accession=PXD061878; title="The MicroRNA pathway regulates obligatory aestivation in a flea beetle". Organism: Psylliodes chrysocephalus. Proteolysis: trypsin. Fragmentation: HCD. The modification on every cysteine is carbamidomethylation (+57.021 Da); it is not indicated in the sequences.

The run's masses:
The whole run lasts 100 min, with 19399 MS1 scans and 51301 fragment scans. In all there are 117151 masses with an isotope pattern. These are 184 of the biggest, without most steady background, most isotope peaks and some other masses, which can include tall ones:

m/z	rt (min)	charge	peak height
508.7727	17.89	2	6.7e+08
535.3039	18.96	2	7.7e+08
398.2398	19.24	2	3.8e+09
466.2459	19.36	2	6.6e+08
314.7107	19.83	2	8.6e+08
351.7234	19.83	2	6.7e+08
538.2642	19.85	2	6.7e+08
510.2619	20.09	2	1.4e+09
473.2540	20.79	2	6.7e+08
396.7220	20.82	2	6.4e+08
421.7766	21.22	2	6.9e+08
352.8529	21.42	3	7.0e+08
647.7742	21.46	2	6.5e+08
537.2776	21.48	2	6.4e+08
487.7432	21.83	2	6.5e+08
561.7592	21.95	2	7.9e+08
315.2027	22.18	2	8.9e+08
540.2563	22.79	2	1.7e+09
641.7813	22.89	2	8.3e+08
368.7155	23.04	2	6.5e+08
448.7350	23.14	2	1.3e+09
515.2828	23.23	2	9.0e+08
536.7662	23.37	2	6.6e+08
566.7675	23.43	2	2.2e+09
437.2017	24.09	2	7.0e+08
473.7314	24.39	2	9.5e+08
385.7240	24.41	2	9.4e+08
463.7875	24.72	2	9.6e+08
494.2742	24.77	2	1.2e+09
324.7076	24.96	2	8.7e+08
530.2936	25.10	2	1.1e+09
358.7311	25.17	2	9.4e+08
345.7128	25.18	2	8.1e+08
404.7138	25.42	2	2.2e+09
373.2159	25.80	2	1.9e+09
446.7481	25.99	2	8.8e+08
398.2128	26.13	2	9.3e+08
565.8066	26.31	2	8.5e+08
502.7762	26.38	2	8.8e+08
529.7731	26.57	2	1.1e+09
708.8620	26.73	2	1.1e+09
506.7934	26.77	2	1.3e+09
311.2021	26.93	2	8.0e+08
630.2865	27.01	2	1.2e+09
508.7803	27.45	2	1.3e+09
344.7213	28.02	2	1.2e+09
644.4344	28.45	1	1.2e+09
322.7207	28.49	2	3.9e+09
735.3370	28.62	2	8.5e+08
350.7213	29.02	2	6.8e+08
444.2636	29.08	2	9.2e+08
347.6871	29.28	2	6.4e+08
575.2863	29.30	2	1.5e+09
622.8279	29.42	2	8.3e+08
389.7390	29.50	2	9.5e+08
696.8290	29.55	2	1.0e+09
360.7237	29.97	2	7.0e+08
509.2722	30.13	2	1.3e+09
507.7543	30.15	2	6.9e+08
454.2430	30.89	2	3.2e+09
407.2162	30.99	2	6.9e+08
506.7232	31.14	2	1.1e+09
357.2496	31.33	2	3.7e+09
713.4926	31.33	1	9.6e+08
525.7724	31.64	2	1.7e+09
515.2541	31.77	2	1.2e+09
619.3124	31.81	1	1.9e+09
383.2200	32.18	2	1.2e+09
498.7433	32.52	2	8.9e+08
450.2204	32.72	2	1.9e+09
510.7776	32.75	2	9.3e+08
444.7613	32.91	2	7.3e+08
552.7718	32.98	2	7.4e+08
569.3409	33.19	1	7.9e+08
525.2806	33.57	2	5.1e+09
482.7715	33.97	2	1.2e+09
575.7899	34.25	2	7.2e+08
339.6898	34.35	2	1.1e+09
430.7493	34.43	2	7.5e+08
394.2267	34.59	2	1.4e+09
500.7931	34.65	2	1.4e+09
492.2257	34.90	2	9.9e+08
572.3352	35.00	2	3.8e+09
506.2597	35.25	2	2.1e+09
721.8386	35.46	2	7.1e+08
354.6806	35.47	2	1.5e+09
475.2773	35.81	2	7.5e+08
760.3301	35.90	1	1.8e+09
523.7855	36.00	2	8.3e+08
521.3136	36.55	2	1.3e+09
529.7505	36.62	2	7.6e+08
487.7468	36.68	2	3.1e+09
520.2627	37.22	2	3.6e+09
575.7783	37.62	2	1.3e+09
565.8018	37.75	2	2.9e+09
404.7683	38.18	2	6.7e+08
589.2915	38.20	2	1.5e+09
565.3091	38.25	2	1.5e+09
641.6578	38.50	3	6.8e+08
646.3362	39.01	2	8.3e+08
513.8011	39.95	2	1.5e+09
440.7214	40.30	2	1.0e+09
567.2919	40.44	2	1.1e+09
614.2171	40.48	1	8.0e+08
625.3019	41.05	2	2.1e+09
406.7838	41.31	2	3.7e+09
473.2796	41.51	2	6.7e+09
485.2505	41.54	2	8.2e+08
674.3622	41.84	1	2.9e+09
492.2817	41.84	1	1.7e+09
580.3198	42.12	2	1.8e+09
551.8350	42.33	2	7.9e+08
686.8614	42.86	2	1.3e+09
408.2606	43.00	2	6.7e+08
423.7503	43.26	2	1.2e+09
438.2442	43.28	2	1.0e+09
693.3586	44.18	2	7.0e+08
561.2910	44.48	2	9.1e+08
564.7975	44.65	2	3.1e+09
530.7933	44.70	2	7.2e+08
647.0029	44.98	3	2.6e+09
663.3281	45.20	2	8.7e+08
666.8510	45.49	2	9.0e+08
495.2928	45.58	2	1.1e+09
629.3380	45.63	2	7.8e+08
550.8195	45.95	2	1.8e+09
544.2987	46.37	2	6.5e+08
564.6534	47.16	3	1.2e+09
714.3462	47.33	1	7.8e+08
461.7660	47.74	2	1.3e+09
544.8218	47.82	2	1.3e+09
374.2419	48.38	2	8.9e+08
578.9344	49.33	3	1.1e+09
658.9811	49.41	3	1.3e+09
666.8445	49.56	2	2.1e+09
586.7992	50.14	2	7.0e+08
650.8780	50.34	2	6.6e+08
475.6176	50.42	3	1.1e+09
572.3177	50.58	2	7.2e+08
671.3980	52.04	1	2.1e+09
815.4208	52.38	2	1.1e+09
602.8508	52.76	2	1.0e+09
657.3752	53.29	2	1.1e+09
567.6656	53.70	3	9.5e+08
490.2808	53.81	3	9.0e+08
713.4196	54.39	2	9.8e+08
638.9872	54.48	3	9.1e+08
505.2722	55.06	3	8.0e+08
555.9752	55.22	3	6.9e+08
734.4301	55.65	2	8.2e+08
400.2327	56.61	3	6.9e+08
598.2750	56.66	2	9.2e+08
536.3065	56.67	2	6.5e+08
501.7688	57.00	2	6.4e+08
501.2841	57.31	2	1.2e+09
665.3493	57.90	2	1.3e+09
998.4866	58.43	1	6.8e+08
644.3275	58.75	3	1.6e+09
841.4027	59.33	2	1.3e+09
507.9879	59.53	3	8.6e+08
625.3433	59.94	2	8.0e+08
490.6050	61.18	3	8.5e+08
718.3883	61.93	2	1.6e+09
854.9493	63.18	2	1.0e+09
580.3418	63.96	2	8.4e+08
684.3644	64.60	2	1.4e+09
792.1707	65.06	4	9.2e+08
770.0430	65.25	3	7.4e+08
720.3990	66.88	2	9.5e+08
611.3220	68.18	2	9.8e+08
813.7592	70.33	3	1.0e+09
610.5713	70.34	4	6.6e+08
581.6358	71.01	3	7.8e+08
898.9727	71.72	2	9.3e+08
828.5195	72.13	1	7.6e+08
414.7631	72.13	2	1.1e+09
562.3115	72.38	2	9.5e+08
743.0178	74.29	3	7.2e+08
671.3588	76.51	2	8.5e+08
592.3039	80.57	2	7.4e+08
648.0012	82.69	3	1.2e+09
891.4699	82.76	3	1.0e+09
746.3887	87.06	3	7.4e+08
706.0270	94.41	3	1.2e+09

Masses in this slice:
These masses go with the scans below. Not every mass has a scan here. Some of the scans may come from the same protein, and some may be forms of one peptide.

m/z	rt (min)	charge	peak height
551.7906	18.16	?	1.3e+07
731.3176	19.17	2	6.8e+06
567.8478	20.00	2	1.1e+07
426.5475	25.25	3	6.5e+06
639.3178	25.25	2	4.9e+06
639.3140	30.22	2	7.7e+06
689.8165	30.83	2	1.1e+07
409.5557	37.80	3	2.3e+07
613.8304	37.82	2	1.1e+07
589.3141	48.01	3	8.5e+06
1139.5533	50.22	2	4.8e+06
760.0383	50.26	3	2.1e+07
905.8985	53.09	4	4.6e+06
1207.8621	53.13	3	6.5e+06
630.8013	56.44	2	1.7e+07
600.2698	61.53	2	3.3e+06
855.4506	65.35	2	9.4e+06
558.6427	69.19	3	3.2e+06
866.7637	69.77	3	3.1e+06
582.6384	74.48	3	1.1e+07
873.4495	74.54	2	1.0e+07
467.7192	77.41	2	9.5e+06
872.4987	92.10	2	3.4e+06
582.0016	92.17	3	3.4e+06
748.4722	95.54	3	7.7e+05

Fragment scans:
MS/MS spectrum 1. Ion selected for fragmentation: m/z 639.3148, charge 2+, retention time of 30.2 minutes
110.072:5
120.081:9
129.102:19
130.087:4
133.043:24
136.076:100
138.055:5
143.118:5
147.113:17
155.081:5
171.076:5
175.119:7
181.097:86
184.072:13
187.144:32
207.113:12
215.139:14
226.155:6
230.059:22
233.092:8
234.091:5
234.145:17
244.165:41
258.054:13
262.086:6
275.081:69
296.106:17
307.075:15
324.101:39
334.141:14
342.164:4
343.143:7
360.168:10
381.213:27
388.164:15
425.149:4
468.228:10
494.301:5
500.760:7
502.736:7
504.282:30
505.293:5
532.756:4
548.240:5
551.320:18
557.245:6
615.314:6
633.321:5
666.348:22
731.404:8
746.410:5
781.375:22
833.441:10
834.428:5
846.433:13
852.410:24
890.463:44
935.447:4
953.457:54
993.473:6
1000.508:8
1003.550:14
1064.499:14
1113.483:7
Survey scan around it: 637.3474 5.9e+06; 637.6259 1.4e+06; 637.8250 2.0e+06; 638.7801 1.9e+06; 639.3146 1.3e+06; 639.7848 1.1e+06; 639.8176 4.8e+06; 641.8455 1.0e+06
Candidates: {"CNIGSIEPYPK": "very strong"}
Protein: Glucose dehydrogenase (PSYICH_LOCUS8397, A0A9P0CXX8)
Matched peaks: 129.102 -> y1-H2O+; 130.087 -> y1-NH3+; 133.043 -> a1+; 136.076 -> imm Y; 147.113 -> y1+; 226.155 -> y2-H2O+; 244.165 -> y2+; 258.054 -> b2-NH3+; 275.081 -> b2+; 360.168 -> a3+; 388.164 -> b3+; 504.282 -> y4+; 615.314 -> y5-H2O+; 633.321 -> y5+; 746.410 -> y6+; 833.441 -> y7+; 890.463 -> y8+; 1003.550 -> y9+

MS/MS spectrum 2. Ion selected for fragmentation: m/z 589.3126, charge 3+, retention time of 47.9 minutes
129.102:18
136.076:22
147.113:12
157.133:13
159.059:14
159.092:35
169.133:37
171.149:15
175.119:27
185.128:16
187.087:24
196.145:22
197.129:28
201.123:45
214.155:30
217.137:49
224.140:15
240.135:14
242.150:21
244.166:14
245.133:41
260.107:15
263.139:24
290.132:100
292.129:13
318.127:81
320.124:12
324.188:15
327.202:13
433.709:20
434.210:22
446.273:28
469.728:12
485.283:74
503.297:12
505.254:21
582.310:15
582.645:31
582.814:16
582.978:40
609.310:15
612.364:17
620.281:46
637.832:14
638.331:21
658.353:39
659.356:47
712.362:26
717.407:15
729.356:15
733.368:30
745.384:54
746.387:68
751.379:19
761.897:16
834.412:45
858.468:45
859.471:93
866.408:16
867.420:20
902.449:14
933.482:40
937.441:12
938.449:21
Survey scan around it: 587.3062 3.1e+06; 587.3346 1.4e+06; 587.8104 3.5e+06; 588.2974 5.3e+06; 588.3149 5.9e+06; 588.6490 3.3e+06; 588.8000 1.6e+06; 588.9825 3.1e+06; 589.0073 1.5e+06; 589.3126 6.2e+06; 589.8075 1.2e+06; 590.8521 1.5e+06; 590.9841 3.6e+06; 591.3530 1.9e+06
Candidates: {"QLVMQ[+0.9840]LLAHEDPNVR as its M+2 isotope": "strong"}
Protein: ATPase V1 complex subunit H C-terminal domain-containing protein (PSYICH_LOCUS10619, A0A9P0D3Q9)
Matched peaks: 175.119 -> y1+; 214.155 -> a2+; 224.140 -> b2-H2O+; 242.150 -> b2+; 324.188 -> b3-NH3+; 433.709 -> y7++; 434.210 -> y7++ isotope; 485.283 -> y4+; 582.310 -> y10++; 582.645 -> p-H2O+++; 582.814 -> b10++; 582.978 -> p-NH3+++; 637.832 -> y11-H2O++; 638.331 -> y11-NH3++; 712.362 -> y12++; 729.356 -> y6+; 761.897 -> y13++; 866.408 -> y7+; 937.441 -> y8+; 938.449 -> y8+ isotope

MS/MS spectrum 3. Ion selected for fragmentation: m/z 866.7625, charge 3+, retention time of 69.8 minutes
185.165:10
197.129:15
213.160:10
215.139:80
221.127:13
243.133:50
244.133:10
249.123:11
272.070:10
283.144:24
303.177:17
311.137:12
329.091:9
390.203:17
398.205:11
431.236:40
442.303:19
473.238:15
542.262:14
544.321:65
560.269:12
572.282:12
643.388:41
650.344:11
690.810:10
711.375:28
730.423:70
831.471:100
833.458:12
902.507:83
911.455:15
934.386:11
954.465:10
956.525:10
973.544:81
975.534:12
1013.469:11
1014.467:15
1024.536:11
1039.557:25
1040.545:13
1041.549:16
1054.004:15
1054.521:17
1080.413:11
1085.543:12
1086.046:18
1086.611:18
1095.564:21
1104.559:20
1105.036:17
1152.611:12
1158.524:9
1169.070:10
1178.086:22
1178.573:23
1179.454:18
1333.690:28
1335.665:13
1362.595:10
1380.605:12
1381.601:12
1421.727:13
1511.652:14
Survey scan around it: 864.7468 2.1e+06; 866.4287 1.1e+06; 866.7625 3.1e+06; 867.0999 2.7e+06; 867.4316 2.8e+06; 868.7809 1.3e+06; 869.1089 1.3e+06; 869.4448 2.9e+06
Candidates: {"EIFTSLDDDKTDMLAATSVLQQR as its M+1 isotope": "very strong"}
Protein: ATPase V1 complex subunit H C-terminal domain-containing protein (PSYICH_LOCUS10619, A0A9P0D3Q9)
Matched peaks: 185.165 -> int. VL-CO; 213.160 -> int. VL; 215.139 -> a2+; 221.127 -> int. FT-CO; 243.133 -> b2+; 249.123 -> int. FT; 303.177 -> y2+; 390.203 -> b3+; 431.236 -> y3+; 473.238 -> b4-H2O+; 544.321 -> y4+; 560.269 -> b5-H2O+; 643.388 -> y5+; 690.810 -> b12++; 730.423 -> y6+; 831.471 -> y7+; 902.507 -> y8+; 956.525 -> y9-NH3+; 973.544 -> y9+; 1054.004 -> y19++; 1086.611 -> y10+; 1104.559 -> y20++; 1169.070 -> y21-H2O++; 1178.086 -> y21++; 1362.595 -> b12-H2O+; 1380.605 -> b12+; 1381.601 -> b12+ isotope; 1511.652 -> b13+

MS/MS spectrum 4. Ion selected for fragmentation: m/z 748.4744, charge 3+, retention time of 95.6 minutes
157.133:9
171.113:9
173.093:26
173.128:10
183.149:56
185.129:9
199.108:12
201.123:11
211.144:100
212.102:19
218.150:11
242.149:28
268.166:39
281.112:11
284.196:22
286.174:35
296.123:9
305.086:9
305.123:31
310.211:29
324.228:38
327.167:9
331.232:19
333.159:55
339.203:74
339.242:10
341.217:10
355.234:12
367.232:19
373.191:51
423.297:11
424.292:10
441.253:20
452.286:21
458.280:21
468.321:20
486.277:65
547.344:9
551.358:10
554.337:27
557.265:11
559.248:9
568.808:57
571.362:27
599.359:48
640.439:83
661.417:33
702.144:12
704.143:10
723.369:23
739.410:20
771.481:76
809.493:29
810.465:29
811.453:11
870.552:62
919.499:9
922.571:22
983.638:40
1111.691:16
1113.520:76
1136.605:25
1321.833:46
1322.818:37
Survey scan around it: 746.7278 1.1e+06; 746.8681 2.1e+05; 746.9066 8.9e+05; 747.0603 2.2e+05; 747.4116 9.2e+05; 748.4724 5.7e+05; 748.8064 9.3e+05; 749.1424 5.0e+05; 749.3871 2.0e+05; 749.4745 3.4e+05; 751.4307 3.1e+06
Candidates: {"LGLMAIPLIPLQLVMPLVIAK": "very strong"}
Protein: Acetyl-coenzyme A transporter 1 (PSYICH_LOCUS9192, A0A9P0CXT5)
Matched peaks: 171.113 -> b2+; 201.123 -> y2-NH3+; 218.150 -> y2+; 284.196 -> b3+; 310.211 -> int. PLV; 324.228 -> int. IPL; 331.232 -> y3+; 339.203 -> int. PLQ; 341.217 -> int. QLV; 355.234 -> int. LQL; 373.191 -> int. GLMA; 423.297 -> int. PLVI; 441.253 -> int. LVMP; 452.286 -> int. IPLQ; 458.280 -> a5+; 486.277 -> b5+; 551.358 -> int. PLQLV; 571.362 -> a6+; 599.359 -> b6+; 640.439 -> y6+; 661.417 -> y12++; 771.481 -> y7+; 809.493 -> b8+; 870.552 -> y8+; 922.571 -> b9+; 983.638 -> y9+; 1111.691 -> y10+; 1321.833 -> y12+

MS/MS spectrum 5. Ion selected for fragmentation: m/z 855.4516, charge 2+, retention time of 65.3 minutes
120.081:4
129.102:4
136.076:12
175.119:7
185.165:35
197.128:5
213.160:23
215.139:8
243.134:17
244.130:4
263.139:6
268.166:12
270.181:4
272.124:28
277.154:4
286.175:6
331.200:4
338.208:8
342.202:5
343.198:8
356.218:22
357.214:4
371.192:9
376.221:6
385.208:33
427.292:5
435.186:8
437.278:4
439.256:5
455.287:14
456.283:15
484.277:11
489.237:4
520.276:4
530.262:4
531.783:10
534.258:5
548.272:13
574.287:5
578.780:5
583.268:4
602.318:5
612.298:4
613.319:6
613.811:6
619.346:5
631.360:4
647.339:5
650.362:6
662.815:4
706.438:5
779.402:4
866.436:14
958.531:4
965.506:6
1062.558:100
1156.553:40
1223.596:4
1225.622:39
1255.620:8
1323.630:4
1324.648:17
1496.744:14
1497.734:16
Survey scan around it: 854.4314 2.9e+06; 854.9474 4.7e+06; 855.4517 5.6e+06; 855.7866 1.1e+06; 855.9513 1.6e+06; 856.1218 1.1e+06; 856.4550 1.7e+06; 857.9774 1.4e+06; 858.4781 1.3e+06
Candidates: {"ELLVVPGGELEYYTK": "strong"}
Protein: TEP1-F (PSYICH_LOCUS8559, A0A9P0GGF0)
Matched peaks: 129.102 -> y1-H2O+; 136.076 -> imm Y; 215.139 -> a2+; 243.134 -> b2+; 338.208 -> b3-H2O+; 356.218 -> b3+; 427.292 -> a4+; 437.278 -> b4-H2O+; 455.287 -> b4+; 574.287 -> y4+; 578.780 -> y10++; 583.268 -> int. PGGELE; 1156.553 -> y10+; 1255.620 -> y11+

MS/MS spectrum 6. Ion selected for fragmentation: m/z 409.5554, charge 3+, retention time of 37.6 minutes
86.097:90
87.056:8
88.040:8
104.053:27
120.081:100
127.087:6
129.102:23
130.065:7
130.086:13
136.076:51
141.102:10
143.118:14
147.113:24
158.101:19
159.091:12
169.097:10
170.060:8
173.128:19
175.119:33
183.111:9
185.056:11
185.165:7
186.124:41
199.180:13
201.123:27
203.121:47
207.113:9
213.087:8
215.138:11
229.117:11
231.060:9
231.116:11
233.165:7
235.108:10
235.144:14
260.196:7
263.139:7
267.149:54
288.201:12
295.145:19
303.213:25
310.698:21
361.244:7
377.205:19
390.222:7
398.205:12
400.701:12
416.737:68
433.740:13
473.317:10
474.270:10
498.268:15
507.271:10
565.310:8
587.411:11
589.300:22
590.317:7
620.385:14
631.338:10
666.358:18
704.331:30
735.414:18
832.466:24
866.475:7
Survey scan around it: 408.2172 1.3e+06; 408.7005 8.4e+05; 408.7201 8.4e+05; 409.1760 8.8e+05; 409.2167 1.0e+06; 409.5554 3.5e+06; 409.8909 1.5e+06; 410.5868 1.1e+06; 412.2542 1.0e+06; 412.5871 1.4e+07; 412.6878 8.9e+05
Candidates: {"NVFSLTFDKR": "very strong"}
Protein: Lysosome-associated membrane glycoprotein 5 (PSYICH_LOCUS962, A0A9P0CIU5)
Matched peaks: 86.097 -> imm L/I; 87.056 -> a1+; 88.040 -> imm D; 120.081 -> imm F; 175.119 -> y1+; 186.124 -> a2+; 303.213 -> y2+; 390.222 -> y6++; 433.740 -> y7++; 498.268 -> y8-H2O++; 507.271 -> y8++; 565.310 -> y4+; 666.358 -> y5+; 866.475 -> y7+

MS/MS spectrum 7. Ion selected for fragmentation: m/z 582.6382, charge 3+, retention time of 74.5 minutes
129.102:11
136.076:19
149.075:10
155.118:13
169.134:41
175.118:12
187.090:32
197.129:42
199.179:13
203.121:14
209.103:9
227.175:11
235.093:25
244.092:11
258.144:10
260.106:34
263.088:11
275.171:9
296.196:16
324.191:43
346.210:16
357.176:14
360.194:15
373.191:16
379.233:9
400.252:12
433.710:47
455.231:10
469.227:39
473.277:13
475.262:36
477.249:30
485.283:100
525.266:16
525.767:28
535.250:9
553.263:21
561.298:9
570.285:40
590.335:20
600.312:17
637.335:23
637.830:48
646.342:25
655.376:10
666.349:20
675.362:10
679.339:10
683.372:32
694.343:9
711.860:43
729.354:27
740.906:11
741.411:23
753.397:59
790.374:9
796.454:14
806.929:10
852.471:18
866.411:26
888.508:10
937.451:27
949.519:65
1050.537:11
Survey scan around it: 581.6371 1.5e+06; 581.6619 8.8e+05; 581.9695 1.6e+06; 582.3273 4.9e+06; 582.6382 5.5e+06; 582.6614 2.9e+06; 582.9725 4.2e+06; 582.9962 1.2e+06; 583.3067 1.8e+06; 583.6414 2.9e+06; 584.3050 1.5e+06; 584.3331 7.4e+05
Candidates: {"[-17.0265]-QLVMQLLAHEDPNVR": "very strong"}
Protein: ATPase V1 complex subunit H C-terminal domain-containing protein (PSYICH_LOCUS10619, A0A9P0D3Q9)
Matched peaks: 175.118 -> y1+; 197.129 -> a2+; 199.179 -> int. LL-CO; 209.103 -> int. AH; 227.175 -> int. LL; 260.106 -> int. MQ; 296.196 -> a3+; 324.191 -> b3+; 373.191 -> int. MQL; 433.710 -> y7++; 455.231 -> b4+; 469.227 -> y8++; 485.283 -> y4+; 525.767 -> y9++; 600.312 -> y5+; 637.335 -> y11-H2O++; 637.830 -> y11-NH3++; 646.342 -> y11++; 679.339 -> b6-NH3+; 711.860 -> y12++; 729.354 -> y6+; 866.411 -> y7+; 937.451 -> y8+; 1050.537 -> y9+

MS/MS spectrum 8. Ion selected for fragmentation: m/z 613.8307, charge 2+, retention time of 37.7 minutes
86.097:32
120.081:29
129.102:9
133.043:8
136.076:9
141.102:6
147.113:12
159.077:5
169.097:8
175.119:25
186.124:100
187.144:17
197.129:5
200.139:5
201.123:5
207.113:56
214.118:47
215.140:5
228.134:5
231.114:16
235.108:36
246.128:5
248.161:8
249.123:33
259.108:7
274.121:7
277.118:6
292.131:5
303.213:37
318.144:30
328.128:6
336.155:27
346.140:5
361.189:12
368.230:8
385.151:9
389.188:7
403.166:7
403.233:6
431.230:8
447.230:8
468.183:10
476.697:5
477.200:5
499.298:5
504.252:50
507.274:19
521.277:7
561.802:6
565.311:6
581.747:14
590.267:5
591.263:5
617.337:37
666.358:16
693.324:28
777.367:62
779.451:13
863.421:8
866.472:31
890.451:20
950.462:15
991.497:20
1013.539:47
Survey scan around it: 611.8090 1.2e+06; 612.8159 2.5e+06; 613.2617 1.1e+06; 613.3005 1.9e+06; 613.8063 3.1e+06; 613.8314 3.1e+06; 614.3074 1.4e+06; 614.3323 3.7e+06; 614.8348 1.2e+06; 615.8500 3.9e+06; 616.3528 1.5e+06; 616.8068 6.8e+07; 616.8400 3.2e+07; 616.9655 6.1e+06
Same neutral mass as scan 6, at another charge and at about the same time. Recurring here: scan 6's y1+, y2+, y4+, y5+, y7+ and y8++.
Candidates: {"NVFSLTFDKR": "very strong"}
Protein: Lysosome-associated membrane glycoprotein 5 (PSYICH_LOCUS962, A0A9P0CIU5)
Matched peaks: 86.097 -> imm L/I; 120.081 -> imm F; 175.119 -> y1+; 186.124 -> a2+; 214.118 -> b2+; 303.213 -> y2+; 361.189 -> b3+; 507.274 -> y8++; 565.311 -> y4+; 666.358 -> y5+; 866.472 -> y7+; 1013.539 -> y8+
Likely co-fragmented peptide: SFTLCIGSNAR, 2+, precursor 613.30. Ions: 235.108 -> b2+; 336.155 -> b3+; 447.230 -> y4+; 504.252 -> y5+; 617.337 -> y6+; 777.367 -> y7+; 890.451 -> y8+; 991.497 -> y9+

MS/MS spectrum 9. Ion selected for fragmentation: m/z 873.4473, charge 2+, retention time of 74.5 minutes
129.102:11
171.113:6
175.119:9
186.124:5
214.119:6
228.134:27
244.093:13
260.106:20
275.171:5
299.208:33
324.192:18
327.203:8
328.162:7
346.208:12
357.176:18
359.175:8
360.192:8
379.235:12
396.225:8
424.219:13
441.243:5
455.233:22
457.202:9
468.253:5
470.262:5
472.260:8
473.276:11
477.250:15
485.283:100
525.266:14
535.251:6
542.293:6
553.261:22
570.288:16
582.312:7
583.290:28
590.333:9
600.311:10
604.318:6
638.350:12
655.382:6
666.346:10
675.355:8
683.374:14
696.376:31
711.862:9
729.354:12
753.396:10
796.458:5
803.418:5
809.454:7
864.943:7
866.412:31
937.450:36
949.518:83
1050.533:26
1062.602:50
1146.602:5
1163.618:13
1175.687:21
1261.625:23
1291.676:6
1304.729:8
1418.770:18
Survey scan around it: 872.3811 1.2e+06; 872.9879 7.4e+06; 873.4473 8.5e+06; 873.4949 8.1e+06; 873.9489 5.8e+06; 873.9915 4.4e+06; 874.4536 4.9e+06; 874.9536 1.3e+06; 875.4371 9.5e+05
The same neutral mass as scan 7, at another charge and at about the same time. The peaks in common include that scan's y1+, y4+, y5+, y6+, y7+, y8+, y9+ and y12++.
Candidates: {"[-17.0265]-QLVMQLLAHEDPNVR": "strong"}
Protein: ATPase V1 complex subunit H C-terminal domain-containing protein (PSYICH_LOCUS10619, A0A9P0D3Q9)
Matched peaks: 175.119 -> y1+; 186.124 -> int. NV-CO; 214.119 -> int. NV; 260.106 -> int. MQ; 324.192 -> b3+; 359.175 -> int. VMQ; 455.233 -> b4+; 468.253 -> y4-NH3+; 472.260 -> int. LVMQ; 485.283 -> y4+; 582.312 -> y10++; 583.290 -> b5+; 600.311 -> y5+; 696.376 -> b6+; 711.862 -> y12++; 729.354 -> y6+; 809.454 -> b7+; 864.943 -> p-NH3++; 866.412 -> y7+; 937.450 -> y8+; 1050.533 -> y9+; 1146.602 -> b10+; 1163.618 -> y10+; 1261.625 -> b11+; 1291.676 -> y11+

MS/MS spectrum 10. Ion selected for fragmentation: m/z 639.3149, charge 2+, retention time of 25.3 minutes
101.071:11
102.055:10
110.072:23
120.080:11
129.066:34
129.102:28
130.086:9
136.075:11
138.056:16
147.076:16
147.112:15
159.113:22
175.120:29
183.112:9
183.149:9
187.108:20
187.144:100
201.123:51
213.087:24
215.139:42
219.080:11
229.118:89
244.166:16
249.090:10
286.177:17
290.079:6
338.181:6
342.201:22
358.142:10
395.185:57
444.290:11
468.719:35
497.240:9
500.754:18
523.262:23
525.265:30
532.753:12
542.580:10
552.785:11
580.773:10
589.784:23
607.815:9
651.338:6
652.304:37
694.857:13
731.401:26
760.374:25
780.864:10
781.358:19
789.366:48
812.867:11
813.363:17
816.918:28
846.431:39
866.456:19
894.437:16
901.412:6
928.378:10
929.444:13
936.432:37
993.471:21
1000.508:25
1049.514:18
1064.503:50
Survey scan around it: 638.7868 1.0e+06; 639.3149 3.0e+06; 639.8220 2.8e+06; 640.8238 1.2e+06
Candidates: {"VEIFHEYANR": "very strong"}
Protein: ATPase V1 complex subunit H C-terminal domain-containing protein (PSYICH_LOCUS10619, A0A9P0D3Q9)
Matched peaks: 102.055 -> imm E; 110.072 -> imm H; 120.080 -> imm F; 136.075 -> imm Y; 175.120 -> y1+; 201.123 -> a2+; 229.118 -> b2+; 342.201 -> b3+; 395.185 -> y6++; 468.719 -> y7++; 523.262 -> y4+; 525.265 -> y8++; 580.773 -> y9-H2O++; 589.784 -> y9++; 652.304 -> y5+; 789.366 -> y6+; 936.432 -> y7+; 1049.514 -> y8+

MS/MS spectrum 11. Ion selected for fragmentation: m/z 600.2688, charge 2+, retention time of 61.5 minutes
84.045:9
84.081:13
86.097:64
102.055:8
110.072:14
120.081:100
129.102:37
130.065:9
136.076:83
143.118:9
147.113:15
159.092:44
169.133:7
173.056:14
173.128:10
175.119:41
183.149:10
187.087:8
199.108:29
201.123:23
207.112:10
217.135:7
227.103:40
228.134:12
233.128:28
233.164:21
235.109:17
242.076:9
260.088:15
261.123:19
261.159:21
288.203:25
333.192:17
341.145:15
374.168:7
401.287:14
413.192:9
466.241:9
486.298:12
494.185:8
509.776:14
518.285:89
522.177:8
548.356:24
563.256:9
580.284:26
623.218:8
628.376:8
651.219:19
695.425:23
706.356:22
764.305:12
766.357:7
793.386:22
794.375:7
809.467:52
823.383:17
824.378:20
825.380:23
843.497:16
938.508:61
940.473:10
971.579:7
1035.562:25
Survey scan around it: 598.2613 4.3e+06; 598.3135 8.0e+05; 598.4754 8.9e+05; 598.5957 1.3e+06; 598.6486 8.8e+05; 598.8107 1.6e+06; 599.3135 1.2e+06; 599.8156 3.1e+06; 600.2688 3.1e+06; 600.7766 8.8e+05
Candidates: {"DGSFSPFEWK": "strong"}
Protein: TEP1-F (PSYICH_LOCUS8559, A0A9P0GGF0)
Matched peaks: 84.045 -> imm E-H2O; 84.081 -> imm K-NH3; 102.055 -> imm E; 120.081 -> imm F; 129.102 -> y1-H2O+; 147.113 -> y1+; 159.092 -> imm W; 173.056 -> b2+; 242.076 -> b3-H2O+; 260.088 -> b3+; 333.192 -> y2+; 494.185 -> b5+; 706.356 -> y5+; 793.386 -> y6+

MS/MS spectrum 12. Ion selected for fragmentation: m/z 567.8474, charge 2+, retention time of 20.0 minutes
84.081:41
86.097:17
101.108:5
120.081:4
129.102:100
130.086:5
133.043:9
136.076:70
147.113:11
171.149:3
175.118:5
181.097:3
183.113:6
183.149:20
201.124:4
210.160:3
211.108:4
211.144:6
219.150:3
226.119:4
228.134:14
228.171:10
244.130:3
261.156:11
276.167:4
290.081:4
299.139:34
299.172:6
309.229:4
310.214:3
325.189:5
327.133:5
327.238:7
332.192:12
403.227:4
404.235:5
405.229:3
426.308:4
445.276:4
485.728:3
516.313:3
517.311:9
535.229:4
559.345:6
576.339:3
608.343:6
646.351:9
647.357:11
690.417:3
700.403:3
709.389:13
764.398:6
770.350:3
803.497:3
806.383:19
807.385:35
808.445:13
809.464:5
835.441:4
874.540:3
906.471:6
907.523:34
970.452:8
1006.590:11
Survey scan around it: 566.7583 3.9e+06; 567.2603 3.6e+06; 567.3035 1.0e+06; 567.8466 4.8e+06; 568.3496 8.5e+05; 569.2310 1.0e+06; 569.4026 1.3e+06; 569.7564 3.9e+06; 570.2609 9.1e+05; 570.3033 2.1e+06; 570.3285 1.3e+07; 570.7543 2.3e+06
Candidates: {"KVVVTYIANK": "very strong"}
Protein: Uncharacterized protein (PSYICH_LOCUS5492, A0A9P0CJQ5)
Matched peaks: 84.081 -> imm K-NH3; 86.097 -> imm L/I; 101.108 -> a1+; 129.102 -> y1-H2O+; 130.086 -> y1-NH3+; 136.076 -> imm Y; 147.113 -> y1+; 210.160 -> b2-H2O+; 211.144 -> b2-NH3+; 228.171 -> b2+; 244.130 -> y2-NH3+; 261.156 -> y2+; 299.172 -> int. IAN; 309.229 -> b3-H2O+; 310.214 -> b3-NH3+; 327.238 -> b3+; 332.192 -> y3+; 426.308 -> b4+; 445.276 -> y4+; 608.343 -> y5+; 690.417 -> b6+; 709.389 -> y6+; 803.497 -> b7+; 874.540 -> b8+; 907.523 -> y8+; 1006.590 -> y9+

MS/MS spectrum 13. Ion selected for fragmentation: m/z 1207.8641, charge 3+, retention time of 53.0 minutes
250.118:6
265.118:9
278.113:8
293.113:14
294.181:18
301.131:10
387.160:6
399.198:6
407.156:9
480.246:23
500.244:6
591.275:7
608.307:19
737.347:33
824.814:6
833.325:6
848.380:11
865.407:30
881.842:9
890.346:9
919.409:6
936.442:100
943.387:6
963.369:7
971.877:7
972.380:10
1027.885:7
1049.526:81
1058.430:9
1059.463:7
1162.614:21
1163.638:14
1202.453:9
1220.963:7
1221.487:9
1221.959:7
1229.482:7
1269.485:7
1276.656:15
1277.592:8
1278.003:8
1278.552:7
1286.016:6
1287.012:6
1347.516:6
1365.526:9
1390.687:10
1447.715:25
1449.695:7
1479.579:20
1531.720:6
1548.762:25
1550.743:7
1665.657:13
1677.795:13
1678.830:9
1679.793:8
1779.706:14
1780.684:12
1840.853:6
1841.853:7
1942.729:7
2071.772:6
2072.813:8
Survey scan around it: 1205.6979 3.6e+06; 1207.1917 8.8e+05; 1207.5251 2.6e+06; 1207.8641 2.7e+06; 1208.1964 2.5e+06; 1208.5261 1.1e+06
Candidates: {"YENEGVNHDGSYNWNYETGNNIIAQEQGEFK as its M+2 isotope": "very strong"}
Protein: Uncharacterized protein (PSYICH_LOCUS5492, A0A9P0CJQ5)
Matched peaks: 250.118 -> int. YN-CO; 265.118 -> a2+; 278.113 -> int. YN; 293.113 -> b2+; 294.181 -> y2+; 301.131 -> int. NW; 387.160 -> int. TGNN; 399.198 -> int. GNNI; 407.156 -> b3+; 480.246 -> y4+; 591.275 -> y5-NH3+; 608.307 -> y5+; 737.347 -> y6+; 824.814 -> b14-NH3++; 833.325 -> b14++; 848.380 -> y7-NH3+; 865.407 -> y7+; 881.842 -> b15-NH3++; 890.346 -> b15++; 919.409 -> y8-NH3+; 936.442 -> y8+; 943.387 -> b8+; 963.369 -> b16-NH3++; 971.877 -> b16++; 972.380 -> b16++ isotope; 1027.885 -> b17-NH3++; 1049.526 -> y9+; 1058.430 -> b9+; 1162.614 -> y10+; 1202.453 -> b11+; 1220.963 -> b21-NH3++; 1229.482 -> b21++; 1276.656 -> y11+; 1286.016 -> b22++; 1347.516 -> b12-H2O+; 1365.526 -> b12+; 1390.687 -> y12+; 1447.715 -> y13+; 1479.579 -> b13+; 1531.720 -> y14-NH3+; 1548.762 -> y14+; 1665.657 -> b14+; 1677.795 -> y15+; 1779.706 -> b15+; 1840.853 -> y16+; 1841.853 -> y16+ isotope; 1942.729 -> b16+; 2071.772 -> b17+

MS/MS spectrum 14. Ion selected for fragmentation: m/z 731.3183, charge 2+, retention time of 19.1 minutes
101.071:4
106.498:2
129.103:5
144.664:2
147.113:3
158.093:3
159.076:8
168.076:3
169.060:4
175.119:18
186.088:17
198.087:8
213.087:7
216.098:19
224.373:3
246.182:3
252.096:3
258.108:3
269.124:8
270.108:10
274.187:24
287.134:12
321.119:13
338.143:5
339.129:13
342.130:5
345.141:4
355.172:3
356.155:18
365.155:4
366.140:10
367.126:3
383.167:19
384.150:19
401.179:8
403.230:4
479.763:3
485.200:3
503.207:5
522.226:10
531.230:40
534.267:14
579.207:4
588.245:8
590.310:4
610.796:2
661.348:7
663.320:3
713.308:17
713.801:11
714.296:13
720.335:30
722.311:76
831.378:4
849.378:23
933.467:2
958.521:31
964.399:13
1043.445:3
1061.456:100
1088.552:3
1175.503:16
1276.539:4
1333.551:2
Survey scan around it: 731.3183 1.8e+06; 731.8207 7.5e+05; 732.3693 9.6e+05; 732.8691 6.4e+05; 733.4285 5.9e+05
Candidates: {"QGTNPDEGEMEVR": "very strong"}
Protein: Uncharacterized protein (PSYICH_LOCUS5492, A0A9P0CJQ5)
Matched peaks: 101.071 -> a1+; 158.093 -> a2+; 159.076 -> int. GT; 168.076 -> b2-H2O+; 169.060 -> b2-NH3+; 175.119 -> y1+; 186.088 -> b2+; 198.087 -> int. TN-H2O; 213.087 -> int. PD; 216.098 -> int. TN; 269.124 -> b3-H2O+; 270.108 -> b3-NH3+; 274.187 -> y2+; 287.134 -> b3+; 342.130 -> int. PDE; 383.167 -> b4-H2O+; 384.150 -> b4-NH3+; 401.179 -> b4+; 403.230 -> y3+; 522.226 -> y9-H2O++; 531.230 -> y9++; 534.267 -> y4+; 588.245 -> y10++; 663.320 -> y5+; 720.335 -> y6+; 722.311 -> p-H2O++; 831.378 -> y7-H2O+; 849.378 -> y7+; 964.399 -> y8+; 1043.445 -> y9-H2O+; 1061.456 -> y9+; 1175.503 -> y10+; 1276.539 -> y11+; 1333.551 -> y12+

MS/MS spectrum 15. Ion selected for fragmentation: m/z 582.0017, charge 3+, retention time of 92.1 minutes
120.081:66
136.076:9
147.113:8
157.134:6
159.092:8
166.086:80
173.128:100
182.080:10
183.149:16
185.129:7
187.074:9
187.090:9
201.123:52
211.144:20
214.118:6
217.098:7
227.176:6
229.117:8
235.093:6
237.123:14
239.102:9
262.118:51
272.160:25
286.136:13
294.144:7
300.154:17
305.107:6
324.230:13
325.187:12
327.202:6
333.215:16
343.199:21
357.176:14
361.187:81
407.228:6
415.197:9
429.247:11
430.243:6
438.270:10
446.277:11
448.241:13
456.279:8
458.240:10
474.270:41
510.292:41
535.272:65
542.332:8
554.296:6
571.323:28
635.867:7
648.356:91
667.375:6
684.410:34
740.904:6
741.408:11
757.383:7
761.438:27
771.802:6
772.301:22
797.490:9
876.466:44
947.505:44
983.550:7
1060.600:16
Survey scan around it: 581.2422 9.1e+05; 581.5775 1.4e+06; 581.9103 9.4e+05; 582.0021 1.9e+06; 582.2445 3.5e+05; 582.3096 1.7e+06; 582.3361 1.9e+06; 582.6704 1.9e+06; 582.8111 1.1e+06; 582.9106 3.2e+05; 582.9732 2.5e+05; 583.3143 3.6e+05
Candidates: {"FNVIPILADILSDSVK": "very strong"}
Protein: ATPase V1 complex subunit H C-terminal domain-containing protein (PSYICH_LOCUS10619, A0A9P0D3Q9)
Matched peaks: 120.081 -> imm F; 147.113 -> y1+; 157.134 -> int. LA-CO; 173.128 -> int. LS-CO; 183.149 -> int. IP-CO; 185.129 -> int. LA; 201.123 -> int. LS; 211.144 -> int. IP; 214.118 -> int. NV; 227.176 -> int. IL; 229.117 -> int. DI; 262.118 -> b2+; 300.154 -> int. LAD; 324.230 -> int. IPI; 327.202 -> int. NVI; 333.215 -> y3+; 361.187 -> b3+; 446.277 -> a4+; 448.241 -> y4+; 474.270 -> b4+; 510.292 -> int. PILAD; 535.272 -> y5+; 554.296 -> b5-NH3+; 571.323 -> b5+; 635.867 -> y12++; 648.356 -> y6+; 667.375 -> b6-NH3+; 684.410 -> b6+; 761.438 -> y7+; 797.490 -> b7+; 876.466 -> y8+; 947.505 -> y9+; 983.550 -> b9+; 1060.600 -> y10+

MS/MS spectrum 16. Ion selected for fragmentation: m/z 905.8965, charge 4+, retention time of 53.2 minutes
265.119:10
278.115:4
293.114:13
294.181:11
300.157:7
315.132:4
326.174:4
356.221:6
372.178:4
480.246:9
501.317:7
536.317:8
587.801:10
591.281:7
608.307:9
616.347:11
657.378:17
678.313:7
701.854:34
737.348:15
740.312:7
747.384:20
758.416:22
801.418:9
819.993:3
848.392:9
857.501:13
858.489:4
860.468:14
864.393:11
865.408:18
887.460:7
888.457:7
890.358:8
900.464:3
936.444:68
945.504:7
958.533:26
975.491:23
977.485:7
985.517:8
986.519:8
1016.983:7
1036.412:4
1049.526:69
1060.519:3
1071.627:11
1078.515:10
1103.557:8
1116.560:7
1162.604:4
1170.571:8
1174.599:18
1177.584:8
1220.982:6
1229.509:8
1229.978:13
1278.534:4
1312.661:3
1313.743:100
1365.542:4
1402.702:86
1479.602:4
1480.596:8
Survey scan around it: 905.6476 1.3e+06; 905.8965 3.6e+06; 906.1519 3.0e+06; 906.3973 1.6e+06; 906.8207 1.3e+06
Candidates: {"YENEGVNHDGSYNWNYETGNNIIAQEQGEFK as its M+1 isotope": "weak", "YENEGVNHDGSYNWNYETGNN[+0.9840]IIAQEQGEFK": "very weak", "YENEGVNHDGSYNWNYETGN[+0.9840]NIIAQEQGEFK": "very weak"}
A deamidated peptide is hard to tell from a heavier isotope of the unmodified one.
Protein: Uncharacterized protein (PSYICH_LOCUS5492, A0A9P0CJQ5)
Matched peaks, assuming the first: 265.119 -> a2+; 293.114 -> b2+; 294.181 -> y2+; 315.132 -> int. EQG; 480.246 -> y4+; 591.281 -> y5-NH3+; 608.307 -> y5+; 737.348 -> y6+; 848.392 -> y7-NH3+; 865.408 -> y7+; 890.358 -> b15++; 936.444 -> y8+; 1036.412 -> b17++; 1049.526 -> y9+; 1162.604 -> y10+; 1220.982 -> b21-NH3++; 1365.542 -> b12+

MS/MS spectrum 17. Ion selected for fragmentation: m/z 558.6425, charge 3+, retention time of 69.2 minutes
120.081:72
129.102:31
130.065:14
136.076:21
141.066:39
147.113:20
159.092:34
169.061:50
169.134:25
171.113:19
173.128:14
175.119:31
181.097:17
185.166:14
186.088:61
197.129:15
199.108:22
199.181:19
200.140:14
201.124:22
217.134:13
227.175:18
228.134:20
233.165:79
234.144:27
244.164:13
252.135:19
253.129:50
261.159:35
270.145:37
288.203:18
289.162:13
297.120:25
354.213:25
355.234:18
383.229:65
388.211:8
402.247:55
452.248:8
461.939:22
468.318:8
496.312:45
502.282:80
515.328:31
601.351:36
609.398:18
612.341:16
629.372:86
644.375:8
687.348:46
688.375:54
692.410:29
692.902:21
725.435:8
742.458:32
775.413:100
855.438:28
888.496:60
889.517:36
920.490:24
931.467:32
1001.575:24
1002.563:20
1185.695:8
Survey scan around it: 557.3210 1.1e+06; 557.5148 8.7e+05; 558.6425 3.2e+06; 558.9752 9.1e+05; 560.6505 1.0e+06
Candidates: {"KESVWGPFLNLLNR as its M+1 isotope": "very strong"}
Protein: ATPase V1 complex subunit H C-terminal domain-containing protein (PSYICH_LOCUS10619, A0A9P0D3Q9)
Matched peaks: 120.081 -> imm F; 159.092 -> imm W; 175.119 -> y1+; 289.162 -> y2+; 402.247 -> y3+; 515.328 -> y4+; 612.341 -> y5-NH3+; 629.372 -> y5+; 687.348 -> b6+; 725.435 -> y6-NH3+; 742.458 -> y6+; 889.517 -> y7+; 931.467 -> b8+

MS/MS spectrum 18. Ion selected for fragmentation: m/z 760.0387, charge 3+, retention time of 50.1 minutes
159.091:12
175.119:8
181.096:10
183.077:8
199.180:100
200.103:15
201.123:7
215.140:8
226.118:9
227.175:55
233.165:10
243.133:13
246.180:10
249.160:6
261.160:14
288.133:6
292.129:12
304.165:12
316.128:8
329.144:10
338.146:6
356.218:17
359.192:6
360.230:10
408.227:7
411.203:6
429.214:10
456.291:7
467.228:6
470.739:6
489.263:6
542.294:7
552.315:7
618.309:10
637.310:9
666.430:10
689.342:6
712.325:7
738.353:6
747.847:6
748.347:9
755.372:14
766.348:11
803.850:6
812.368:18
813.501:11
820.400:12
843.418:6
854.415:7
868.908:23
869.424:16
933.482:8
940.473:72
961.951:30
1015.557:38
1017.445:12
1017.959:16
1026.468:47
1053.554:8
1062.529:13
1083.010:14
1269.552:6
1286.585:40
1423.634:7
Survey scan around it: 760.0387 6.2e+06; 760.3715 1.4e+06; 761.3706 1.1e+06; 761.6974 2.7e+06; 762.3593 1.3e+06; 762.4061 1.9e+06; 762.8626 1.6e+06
Candidates: {"LLEWLEAHPEENQAEENKV": "very strong"}
Protein: Uncharacterized protein (PSYICH_LOCUS5492, A0A9P0CJQ5)
Matched peaks: 159.091 -> imm W; 199.180 -> a2+; 200.103 -> int. QA; 215.140 -> int. LE-CO; 227.175 -> b2+; 243.133 -> int. LE; 246.180 -> y2+; 288.133 -> int. EW-CO; 316.128 -> int. EW; 329.144 -> int. QAE; 338.146 -> int. EAH; 356.218 -> b3+; 360.230 -> y3+; 411.203 -> int. LEW-H2O; 429.214 -> int. LEW; 489.263 -> y4+; 542.294 -> b4+; 618.309 -> y5+; 689.342 -> y6+; 712.325 -> y12++; 747.847 -> y13++; 748.347 -> y13++ isotope; 803.850 -> y14-NH3++; 812.368 -> y14++; 868.908 -> y15++; 961.951 -> y16++; 1017.959 -> y17-NH3++; 1026.468 -> y17++; 1083.010 -> y18++; 1269.552 -> y11-NH3+; 1286.585 -> y11+; 1423.634 -> y12+

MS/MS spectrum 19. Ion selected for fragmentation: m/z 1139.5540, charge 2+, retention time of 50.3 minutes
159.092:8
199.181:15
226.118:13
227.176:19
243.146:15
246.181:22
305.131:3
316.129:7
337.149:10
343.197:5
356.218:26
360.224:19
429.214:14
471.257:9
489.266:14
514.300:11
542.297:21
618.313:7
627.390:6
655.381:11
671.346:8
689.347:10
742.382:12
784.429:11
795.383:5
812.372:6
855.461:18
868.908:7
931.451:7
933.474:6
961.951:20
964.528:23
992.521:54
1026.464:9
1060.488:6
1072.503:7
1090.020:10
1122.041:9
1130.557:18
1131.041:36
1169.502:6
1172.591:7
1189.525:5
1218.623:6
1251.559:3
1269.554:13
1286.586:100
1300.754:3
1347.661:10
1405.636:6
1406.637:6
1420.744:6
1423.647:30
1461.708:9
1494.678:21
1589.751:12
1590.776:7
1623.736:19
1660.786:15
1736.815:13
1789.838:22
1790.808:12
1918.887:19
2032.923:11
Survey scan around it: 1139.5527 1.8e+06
Same neutral mass as scan 18, in a different charge state and at about the same time. Recurring here: that scan's y5+, y6+, y11+, y12+, y14++, y15++, y16++ and y17++.
Candidates: {"LLEWLEAHPEENQAEENKV": "very strong"}
Protein: Uncharacterized protein (PSYICH_LOCUS5492, A0A9P0CJQ5)
Matched peaks: 159.092 -> imm W; 199.181 -> a2+; 227.176 -> b2+; 243.146 -> int. NK; 246.181 -> y2+; 316.129 -> int. EW; 343.197 -> y3-NH3+; 356.218 -> b3+; 360.224 -> y3+; 429.214 -> int. LEW; 471.257 -> y4-H2O+; 489.266 -> y4+; 514.300 -> a4+; 542.297 -> b4+; 618.313 -> y5+; 627.390 -> a5+; 655.381 -> b5+; 689.347 -> y6+; 784.429 -> b6+; 795.383 -> b13++; 812.372 -> y14++; 855.461 -> b7+; 868.908 -> y15++; 931.451 -> y8+; 961.951 -> y16++; 964.528 -> a8+; 992.521 -> b8+; 1026.464 -> y17++; 1060.488 -> y9+; 1072.503 -> b18-NH3++; 1130.557 -> p-H2O++; 1131.041 -> p-NH3++; 1189.525 -> y10+; 1218.623 -> b10+; 1269.554 -> y11-NH3+; 1286.586 -> y11+; 1347.661 -> b11+; 1405.636 -> y12-H2O+; 1406.637 -> y12-NH3+; 1423.647 -> y12+; 1461.708 -> b12+; 1494.678 -> y13+; 1589.751 -> b13+; 1623.736 -> y14+; 1660.786 -> b14+; 1736.815 -> y15+; 1789.838 -> b15+; 1918.887 -> b16+; 2032.923 -> b17+

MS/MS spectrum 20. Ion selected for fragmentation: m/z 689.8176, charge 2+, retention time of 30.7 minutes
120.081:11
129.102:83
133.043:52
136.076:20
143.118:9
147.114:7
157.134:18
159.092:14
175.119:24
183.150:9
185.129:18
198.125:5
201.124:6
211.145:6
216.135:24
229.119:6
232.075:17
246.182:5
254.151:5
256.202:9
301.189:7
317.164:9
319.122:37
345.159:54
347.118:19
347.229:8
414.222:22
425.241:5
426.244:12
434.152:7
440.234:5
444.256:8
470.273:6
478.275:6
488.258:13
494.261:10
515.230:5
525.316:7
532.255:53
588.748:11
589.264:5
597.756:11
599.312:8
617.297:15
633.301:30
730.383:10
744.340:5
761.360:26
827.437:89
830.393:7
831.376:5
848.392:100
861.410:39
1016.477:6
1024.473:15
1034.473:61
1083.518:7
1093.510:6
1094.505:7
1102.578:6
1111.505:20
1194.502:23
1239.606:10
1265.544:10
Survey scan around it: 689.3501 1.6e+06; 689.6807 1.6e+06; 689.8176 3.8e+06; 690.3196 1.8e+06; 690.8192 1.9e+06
Candidates: {"IACWSQTPMER": "very strong"}
Protein: ATPase V1 complex subunit H C-terminal domain-containing protein (PSYICH_LOCUS10619, A0A9P0D3Q9)
Matched peaks: 133.043 -> imm C(cam); 157.134 -> a2+; 159.092 -> imm W; 175.119 -> y1+; 185.129 -> b2+; 232.075 -> int. AC; 317.164 -> a3+; 319.122 -> int. CW-CO; 345.159 -> b3+; 347.118 -> int. CW; 434.152 -> int. CWS; 515.230 -> y4-NH3+; 532.255 -> y4+; 588.748 -> y9-H2O++; 597.756 -> y9++; 633.301 -> y5+; 744.340 -> y6-NH3+; 761.360 -> y6+; 848.392 -> y7+; 1034.473 -> y8+; 1194.502 -> y9+; 1265.544 -> y10+

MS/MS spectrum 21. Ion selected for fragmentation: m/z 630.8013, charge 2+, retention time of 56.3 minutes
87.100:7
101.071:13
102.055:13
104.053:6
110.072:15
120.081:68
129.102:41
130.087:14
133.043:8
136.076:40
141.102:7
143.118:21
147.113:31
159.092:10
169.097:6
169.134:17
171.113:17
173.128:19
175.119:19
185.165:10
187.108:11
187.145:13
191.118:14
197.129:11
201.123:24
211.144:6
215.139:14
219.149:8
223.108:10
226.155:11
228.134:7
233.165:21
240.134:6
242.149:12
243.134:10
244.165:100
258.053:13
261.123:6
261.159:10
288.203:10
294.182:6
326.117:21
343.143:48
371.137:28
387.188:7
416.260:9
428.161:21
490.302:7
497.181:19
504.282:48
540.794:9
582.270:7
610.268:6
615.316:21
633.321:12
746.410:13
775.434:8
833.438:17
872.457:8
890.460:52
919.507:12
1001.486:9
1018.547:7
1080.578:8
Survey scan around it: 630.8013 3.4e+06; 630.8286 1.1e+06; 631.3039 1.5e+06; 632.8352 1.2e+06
Against scan 1, this peptide measures about 17.03 Da lighter. Shared peaks include scan 1's y1+, y2+, y4+, y5+, y6+, y7+ and y8+. Moved by the same mass: scan 1's b2+ to 258.053, b3+ to 371.137.
Candidates: {"CN[-17.0265]IGSIEPYPK": "moderate"}
Protein: Glucose dehydrogenase (PSYICH_LOCUS8397, A0A9P0CXX8), if the peptide is right
Matched peaks: 102.055 -> imm E; 129.102 -> y1-H2O+; 130.087 -> y1-NH3+; 133.043 -> a1+; 136.076 -> imm Y; 143.118 -> int. IG-CO; 147.113 -> y1+; 171.113 -> int. IG; 173.128 -> int. SI-CO; 201.123 -> int. SI; 215.139 -> int. IE-CO; 226.155 -> y2-H2O+; 243.134 -> int. IE; 244.165 -> y2+; 258.053 -> b2+; 261.123 -> int. PY; 343.143 -> a3+; 371.137 -> b3+; 387.188 -> int. GSIE; 428.161 -> b4+; 497.181 -> b5-H2O+; 504.282 -> y4+; 610.268 -> b6-H2O+; 615.316 -> y5-H2O+; 633.321 -> y5+; 746.410 -> y6+; 833.438 -> y7+; 872.457 -> y8-H2O+; 890.460 -> y8+

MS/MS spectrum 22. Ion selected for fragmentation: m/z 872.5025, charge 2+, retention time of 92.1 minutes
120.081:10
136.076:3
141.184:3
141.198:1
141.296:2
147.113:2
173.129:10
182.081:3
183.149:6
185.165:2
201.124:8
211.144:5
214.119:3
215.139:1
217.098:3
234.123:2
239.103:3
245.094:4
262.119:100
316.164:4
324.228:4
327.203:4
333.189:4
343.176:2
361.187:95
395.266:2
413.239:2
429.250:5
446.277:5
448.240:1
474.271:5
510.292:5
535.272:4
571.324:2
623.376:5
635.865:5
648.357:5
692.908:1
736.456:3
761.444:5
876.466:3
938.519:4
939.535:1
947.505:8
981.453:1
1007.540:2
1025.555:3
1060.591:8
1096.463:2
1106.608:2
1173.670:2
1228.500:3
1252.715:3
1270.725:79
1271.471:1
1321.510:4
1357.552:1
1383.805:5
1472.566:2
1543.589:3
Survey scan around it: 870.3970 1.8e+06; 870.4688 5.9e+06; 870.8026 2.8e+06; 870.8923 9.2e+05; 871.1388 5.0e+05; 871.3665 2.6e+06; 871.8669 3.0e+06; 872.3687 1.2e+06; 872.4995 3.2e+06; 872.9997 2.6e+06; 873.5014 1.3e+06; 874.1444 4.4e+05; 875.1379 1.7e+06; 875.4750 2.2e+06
The same neutral mass as scan 15, in a different charge state and at about the same time. Shared peaks include that scan's y4+, y5+, y6+, y7+, y8+, y9+, y10+ and y12++.
Candidates: {"FNVIPILADILSDSVK": "very strong"}
Protein: ATPase V1 complex subunit H C-terminal domain-containing protein (PSYICH_LOCUS10619, A0A9P0D3Q9)
Matched peaks: 120.081 -> imm F; 147.113 -> y1+; 173.129 -> int. LS-CO; 183.149 -> int. IP-CO; 201.124 -> int. LS; 211.144 -> int. IP; 214.119 -> int. NV; 234.123 -> a2+; 245.094 -> b2-NH3+; 262.119 -> b2+; 324.228 -> int. IPI; 327.203 -> int. NVI; 333.189 -> a3+; 343.176 -> b3-H2O+; 361.187 -> b3+; 395.266 -> int. PILA; 413.239 -> int. ILAD; 446.277 -> a4+; 448.240 -> y4+; 474.271 -> b4+; 510.292 -> int. PILAD; 535.272 -> y5+; 571.324 -> b5+; 623.376 -> int. PILADI; 635.865 -> y12++; 648.357 -> y6+; 761.444 -> y7+; 876.466 -> y8+; 947.505 -> y9+; 1060.591 -> y10+; 1173.670 -> y11+; 1252.715 -> y12-H2O+; 1270.725 -> y12+; 1383.805 -> y13+

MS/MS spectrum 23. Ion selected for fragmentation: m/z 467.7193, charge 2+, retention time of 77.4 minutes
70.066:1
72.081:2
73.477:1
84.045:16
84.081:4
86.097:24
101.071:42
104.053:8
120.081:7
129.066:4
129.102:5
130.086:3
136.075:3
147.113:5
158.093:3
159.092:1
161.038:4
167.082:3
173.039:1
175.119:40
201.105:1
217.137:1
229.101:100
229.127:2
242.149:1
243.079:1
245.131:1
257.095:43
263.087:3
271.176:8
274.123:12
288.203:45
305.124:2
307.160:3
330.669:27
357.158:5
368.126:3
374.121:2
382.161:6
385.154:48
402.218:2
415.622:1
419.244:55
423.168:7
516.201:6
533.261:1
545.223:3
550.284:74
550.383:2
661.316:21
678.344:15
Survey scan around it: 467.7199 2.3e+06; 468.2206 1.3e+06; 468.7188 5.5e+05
Candidates: {"CLQ[-17.0265]MMLR": "weak"}
Protein: ATPase V1 complex subunit H C-terminal domain-containing protein (PSYICH_LOCUS10619, A0A9P0D3Q9), if the peptide is right
Matched peaks: 86.097 -> imm L/I; 104.053 -> imm M; 158.093 -> y1-NH3+; 175.119 -> y1+; 217.137 -> int. ML-CO; 243.079 -> int. Q[-17.0265]M; 245.131 -> int. ML; 263.087 -> int. MM; 271.176 -> y2-NH3+; 274.123 -> b2+; 288.203 -> y2+; 357.158 -> a3+; 368.126 -> b3-NH3+; 374.121 -> int. Q[-17.0265]MM; 385.154 -> b3+; 402.218 -> y3-NH3+; 419.244 -> y3+; 533.261 -> y4-NH3+; 550.284 -> y4+; 661.316 -> y5+

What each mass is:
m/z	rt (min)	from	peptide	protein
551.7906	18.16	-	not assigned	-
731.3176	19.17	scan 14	QGTNPDEGEMEVR	Uncharacterized protein (A0A9P0CJQ5)
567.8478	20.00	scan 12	KVVVTYIANK	Uncharacterized protein (A0A9P0CJQ5)
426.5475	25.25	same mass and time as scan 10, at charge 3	VEIFHEYANR	ATPase V1 complex subunit H C-terminal domain-containing protein (A0A9P0D3Q9)
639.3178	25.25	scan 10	VEIFHEYANR	ATPase V1 complex subunit H C-terminal domain-containing protein (A0A9P0D3Q9)
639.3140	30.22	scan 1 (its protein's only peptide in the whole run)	CNIGSIEPYPK	Glucose dehydrogenase (A0A9P0CXX8) (rests on one peptide)
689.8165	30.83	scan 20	IACWSQTPMER	ATPase V1 complex subunit H C-terminal domain-containing protein (A0A9P0D3Q9)
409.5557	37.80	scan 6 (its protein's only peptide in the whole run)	NVFSLTFDKR	Lysosome-associated membrane glycoprotein 5 (A0A9P0CIU5) (rests on one peptide)
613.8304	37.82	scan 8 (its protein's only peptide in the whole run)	NVFSLTFDKR	Lysosome-associated membrane glycoprotein 5 (A0A9P0CIU5) (rests on one peptide)
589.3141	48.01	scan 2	QLVMQ[+0.9840]LLAHEDPNVR as its M+2 isotope	ATPase V1 complex subunit H C-terminal domain-containing protein (A0A9P0D3Q9)
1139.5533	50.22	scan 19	LLEWLEAHPEENQAEENKV	Uncharacterized protein (A0A9P0CJQ5)
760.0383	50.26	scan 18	LLEWLEAHPEENQAEENKV	Uncharacterized protein (A0A9P0CJQ5)
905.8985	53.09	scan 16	YENEGVNHDGSYNWNYETGNNIIAQEQGEFK as its M+1 isotope (uncertain)	Uncharacterized protein (A0A9P0CJQ5)
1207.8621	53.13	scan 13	YENEGVNHDGSYNWNYETGNNIIAQEQGEFK as its M+2 isotope	Uncharacterized protein (A0A9P0CJQ5)
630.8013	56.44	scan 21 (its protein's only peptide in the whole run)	CN[-17.0265]IGSIEPYPK (uncertain)	Glucose dehydrogenase (A0A9P0CXX8), if the peptide is right (rests on one peptide)
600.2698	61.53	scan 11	DGSFSPFEWK	TEP1-F (A0A9P0GGF0)
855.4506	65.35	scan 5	ELLVVPGGELEYYTK	TEP1-F (A0A9P0GGF0)
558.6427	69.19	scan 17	KESVWGPFLNLLNR as its M+1 isotope	ATPase V1 complex subunit H C-terminal domain-containing protein (A0A9P0D3Q9)
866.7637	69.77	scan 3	EIFTSLDDDKTDMLAATSVLQQR as its M+1 isotope	ATPase V1 complex subunit H C-terminal domain-containing protein (A0A9P0D3Q9)
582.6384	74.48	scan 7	[-17.0265]-QLVMQLLAHEDPNVR	ATPase V1 complex subunit H C-terminal domain-containing protein (A0A9P0D3Q9)
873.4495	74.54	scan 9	[-17.0265]-QLVMQLLAHEDPNVR	ATPase V1 complex subunit H C-terminal domain-containing protein (A0A9P0D3Q9)
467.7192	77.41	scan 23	CLQ[-17.0265]MMLR (only a guess)	ATPase V1 complex subunit H C-terminal domain-containing protein (A0A9P0D3Q9), if the peptide is right
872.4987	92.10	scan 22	FNVIPILADILSDSVK	ATPase V1 complex subunit H C-terminal domain-containing protein (A0A9P0D3Q9)
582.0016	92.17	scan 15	FNVIPILADILSDSVK	ATPase V1 complex subunit H C-terminal domain-containing protein (A0A9P0D3Q9)
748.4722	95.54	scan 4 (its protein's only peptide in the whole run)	LGLMAIPLIPLQLVMPLVIAK	Acetyl-coenzyme A transporter 1 (A0A9P0CXT5) (rests on one peptide)

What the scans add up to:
- Scans 2, 3, 7, 9, 10, 15, 17, 20 and 22: 6 peptides of ATPase V1 complex subunit H C-terminal domain-containing protein (PSYICH_LOCUS10619, A0A9P0D3Q9). These scans cover residues 15-37, 122-131, 133-146, 162-172, 296-311 and 467-481 of its 524 residues. Scan 23 may belong here too.
- Scans 5 and 11: 2 peptides of TEP1-F (PSYICH_LOCUS8559, A0A9P0GGF0). These scans cover residues 873-887 and 994-1003 of its 1488 residues.
- Scans 12, 13, 14, 16, 18 and 19: 4 peptides of Uncharacterized protein (PSYICH_LOCUS5492, A0A9P0CJQ5). These scans cover residues 64-107, 119-128 and 151-169 of its 170 residues.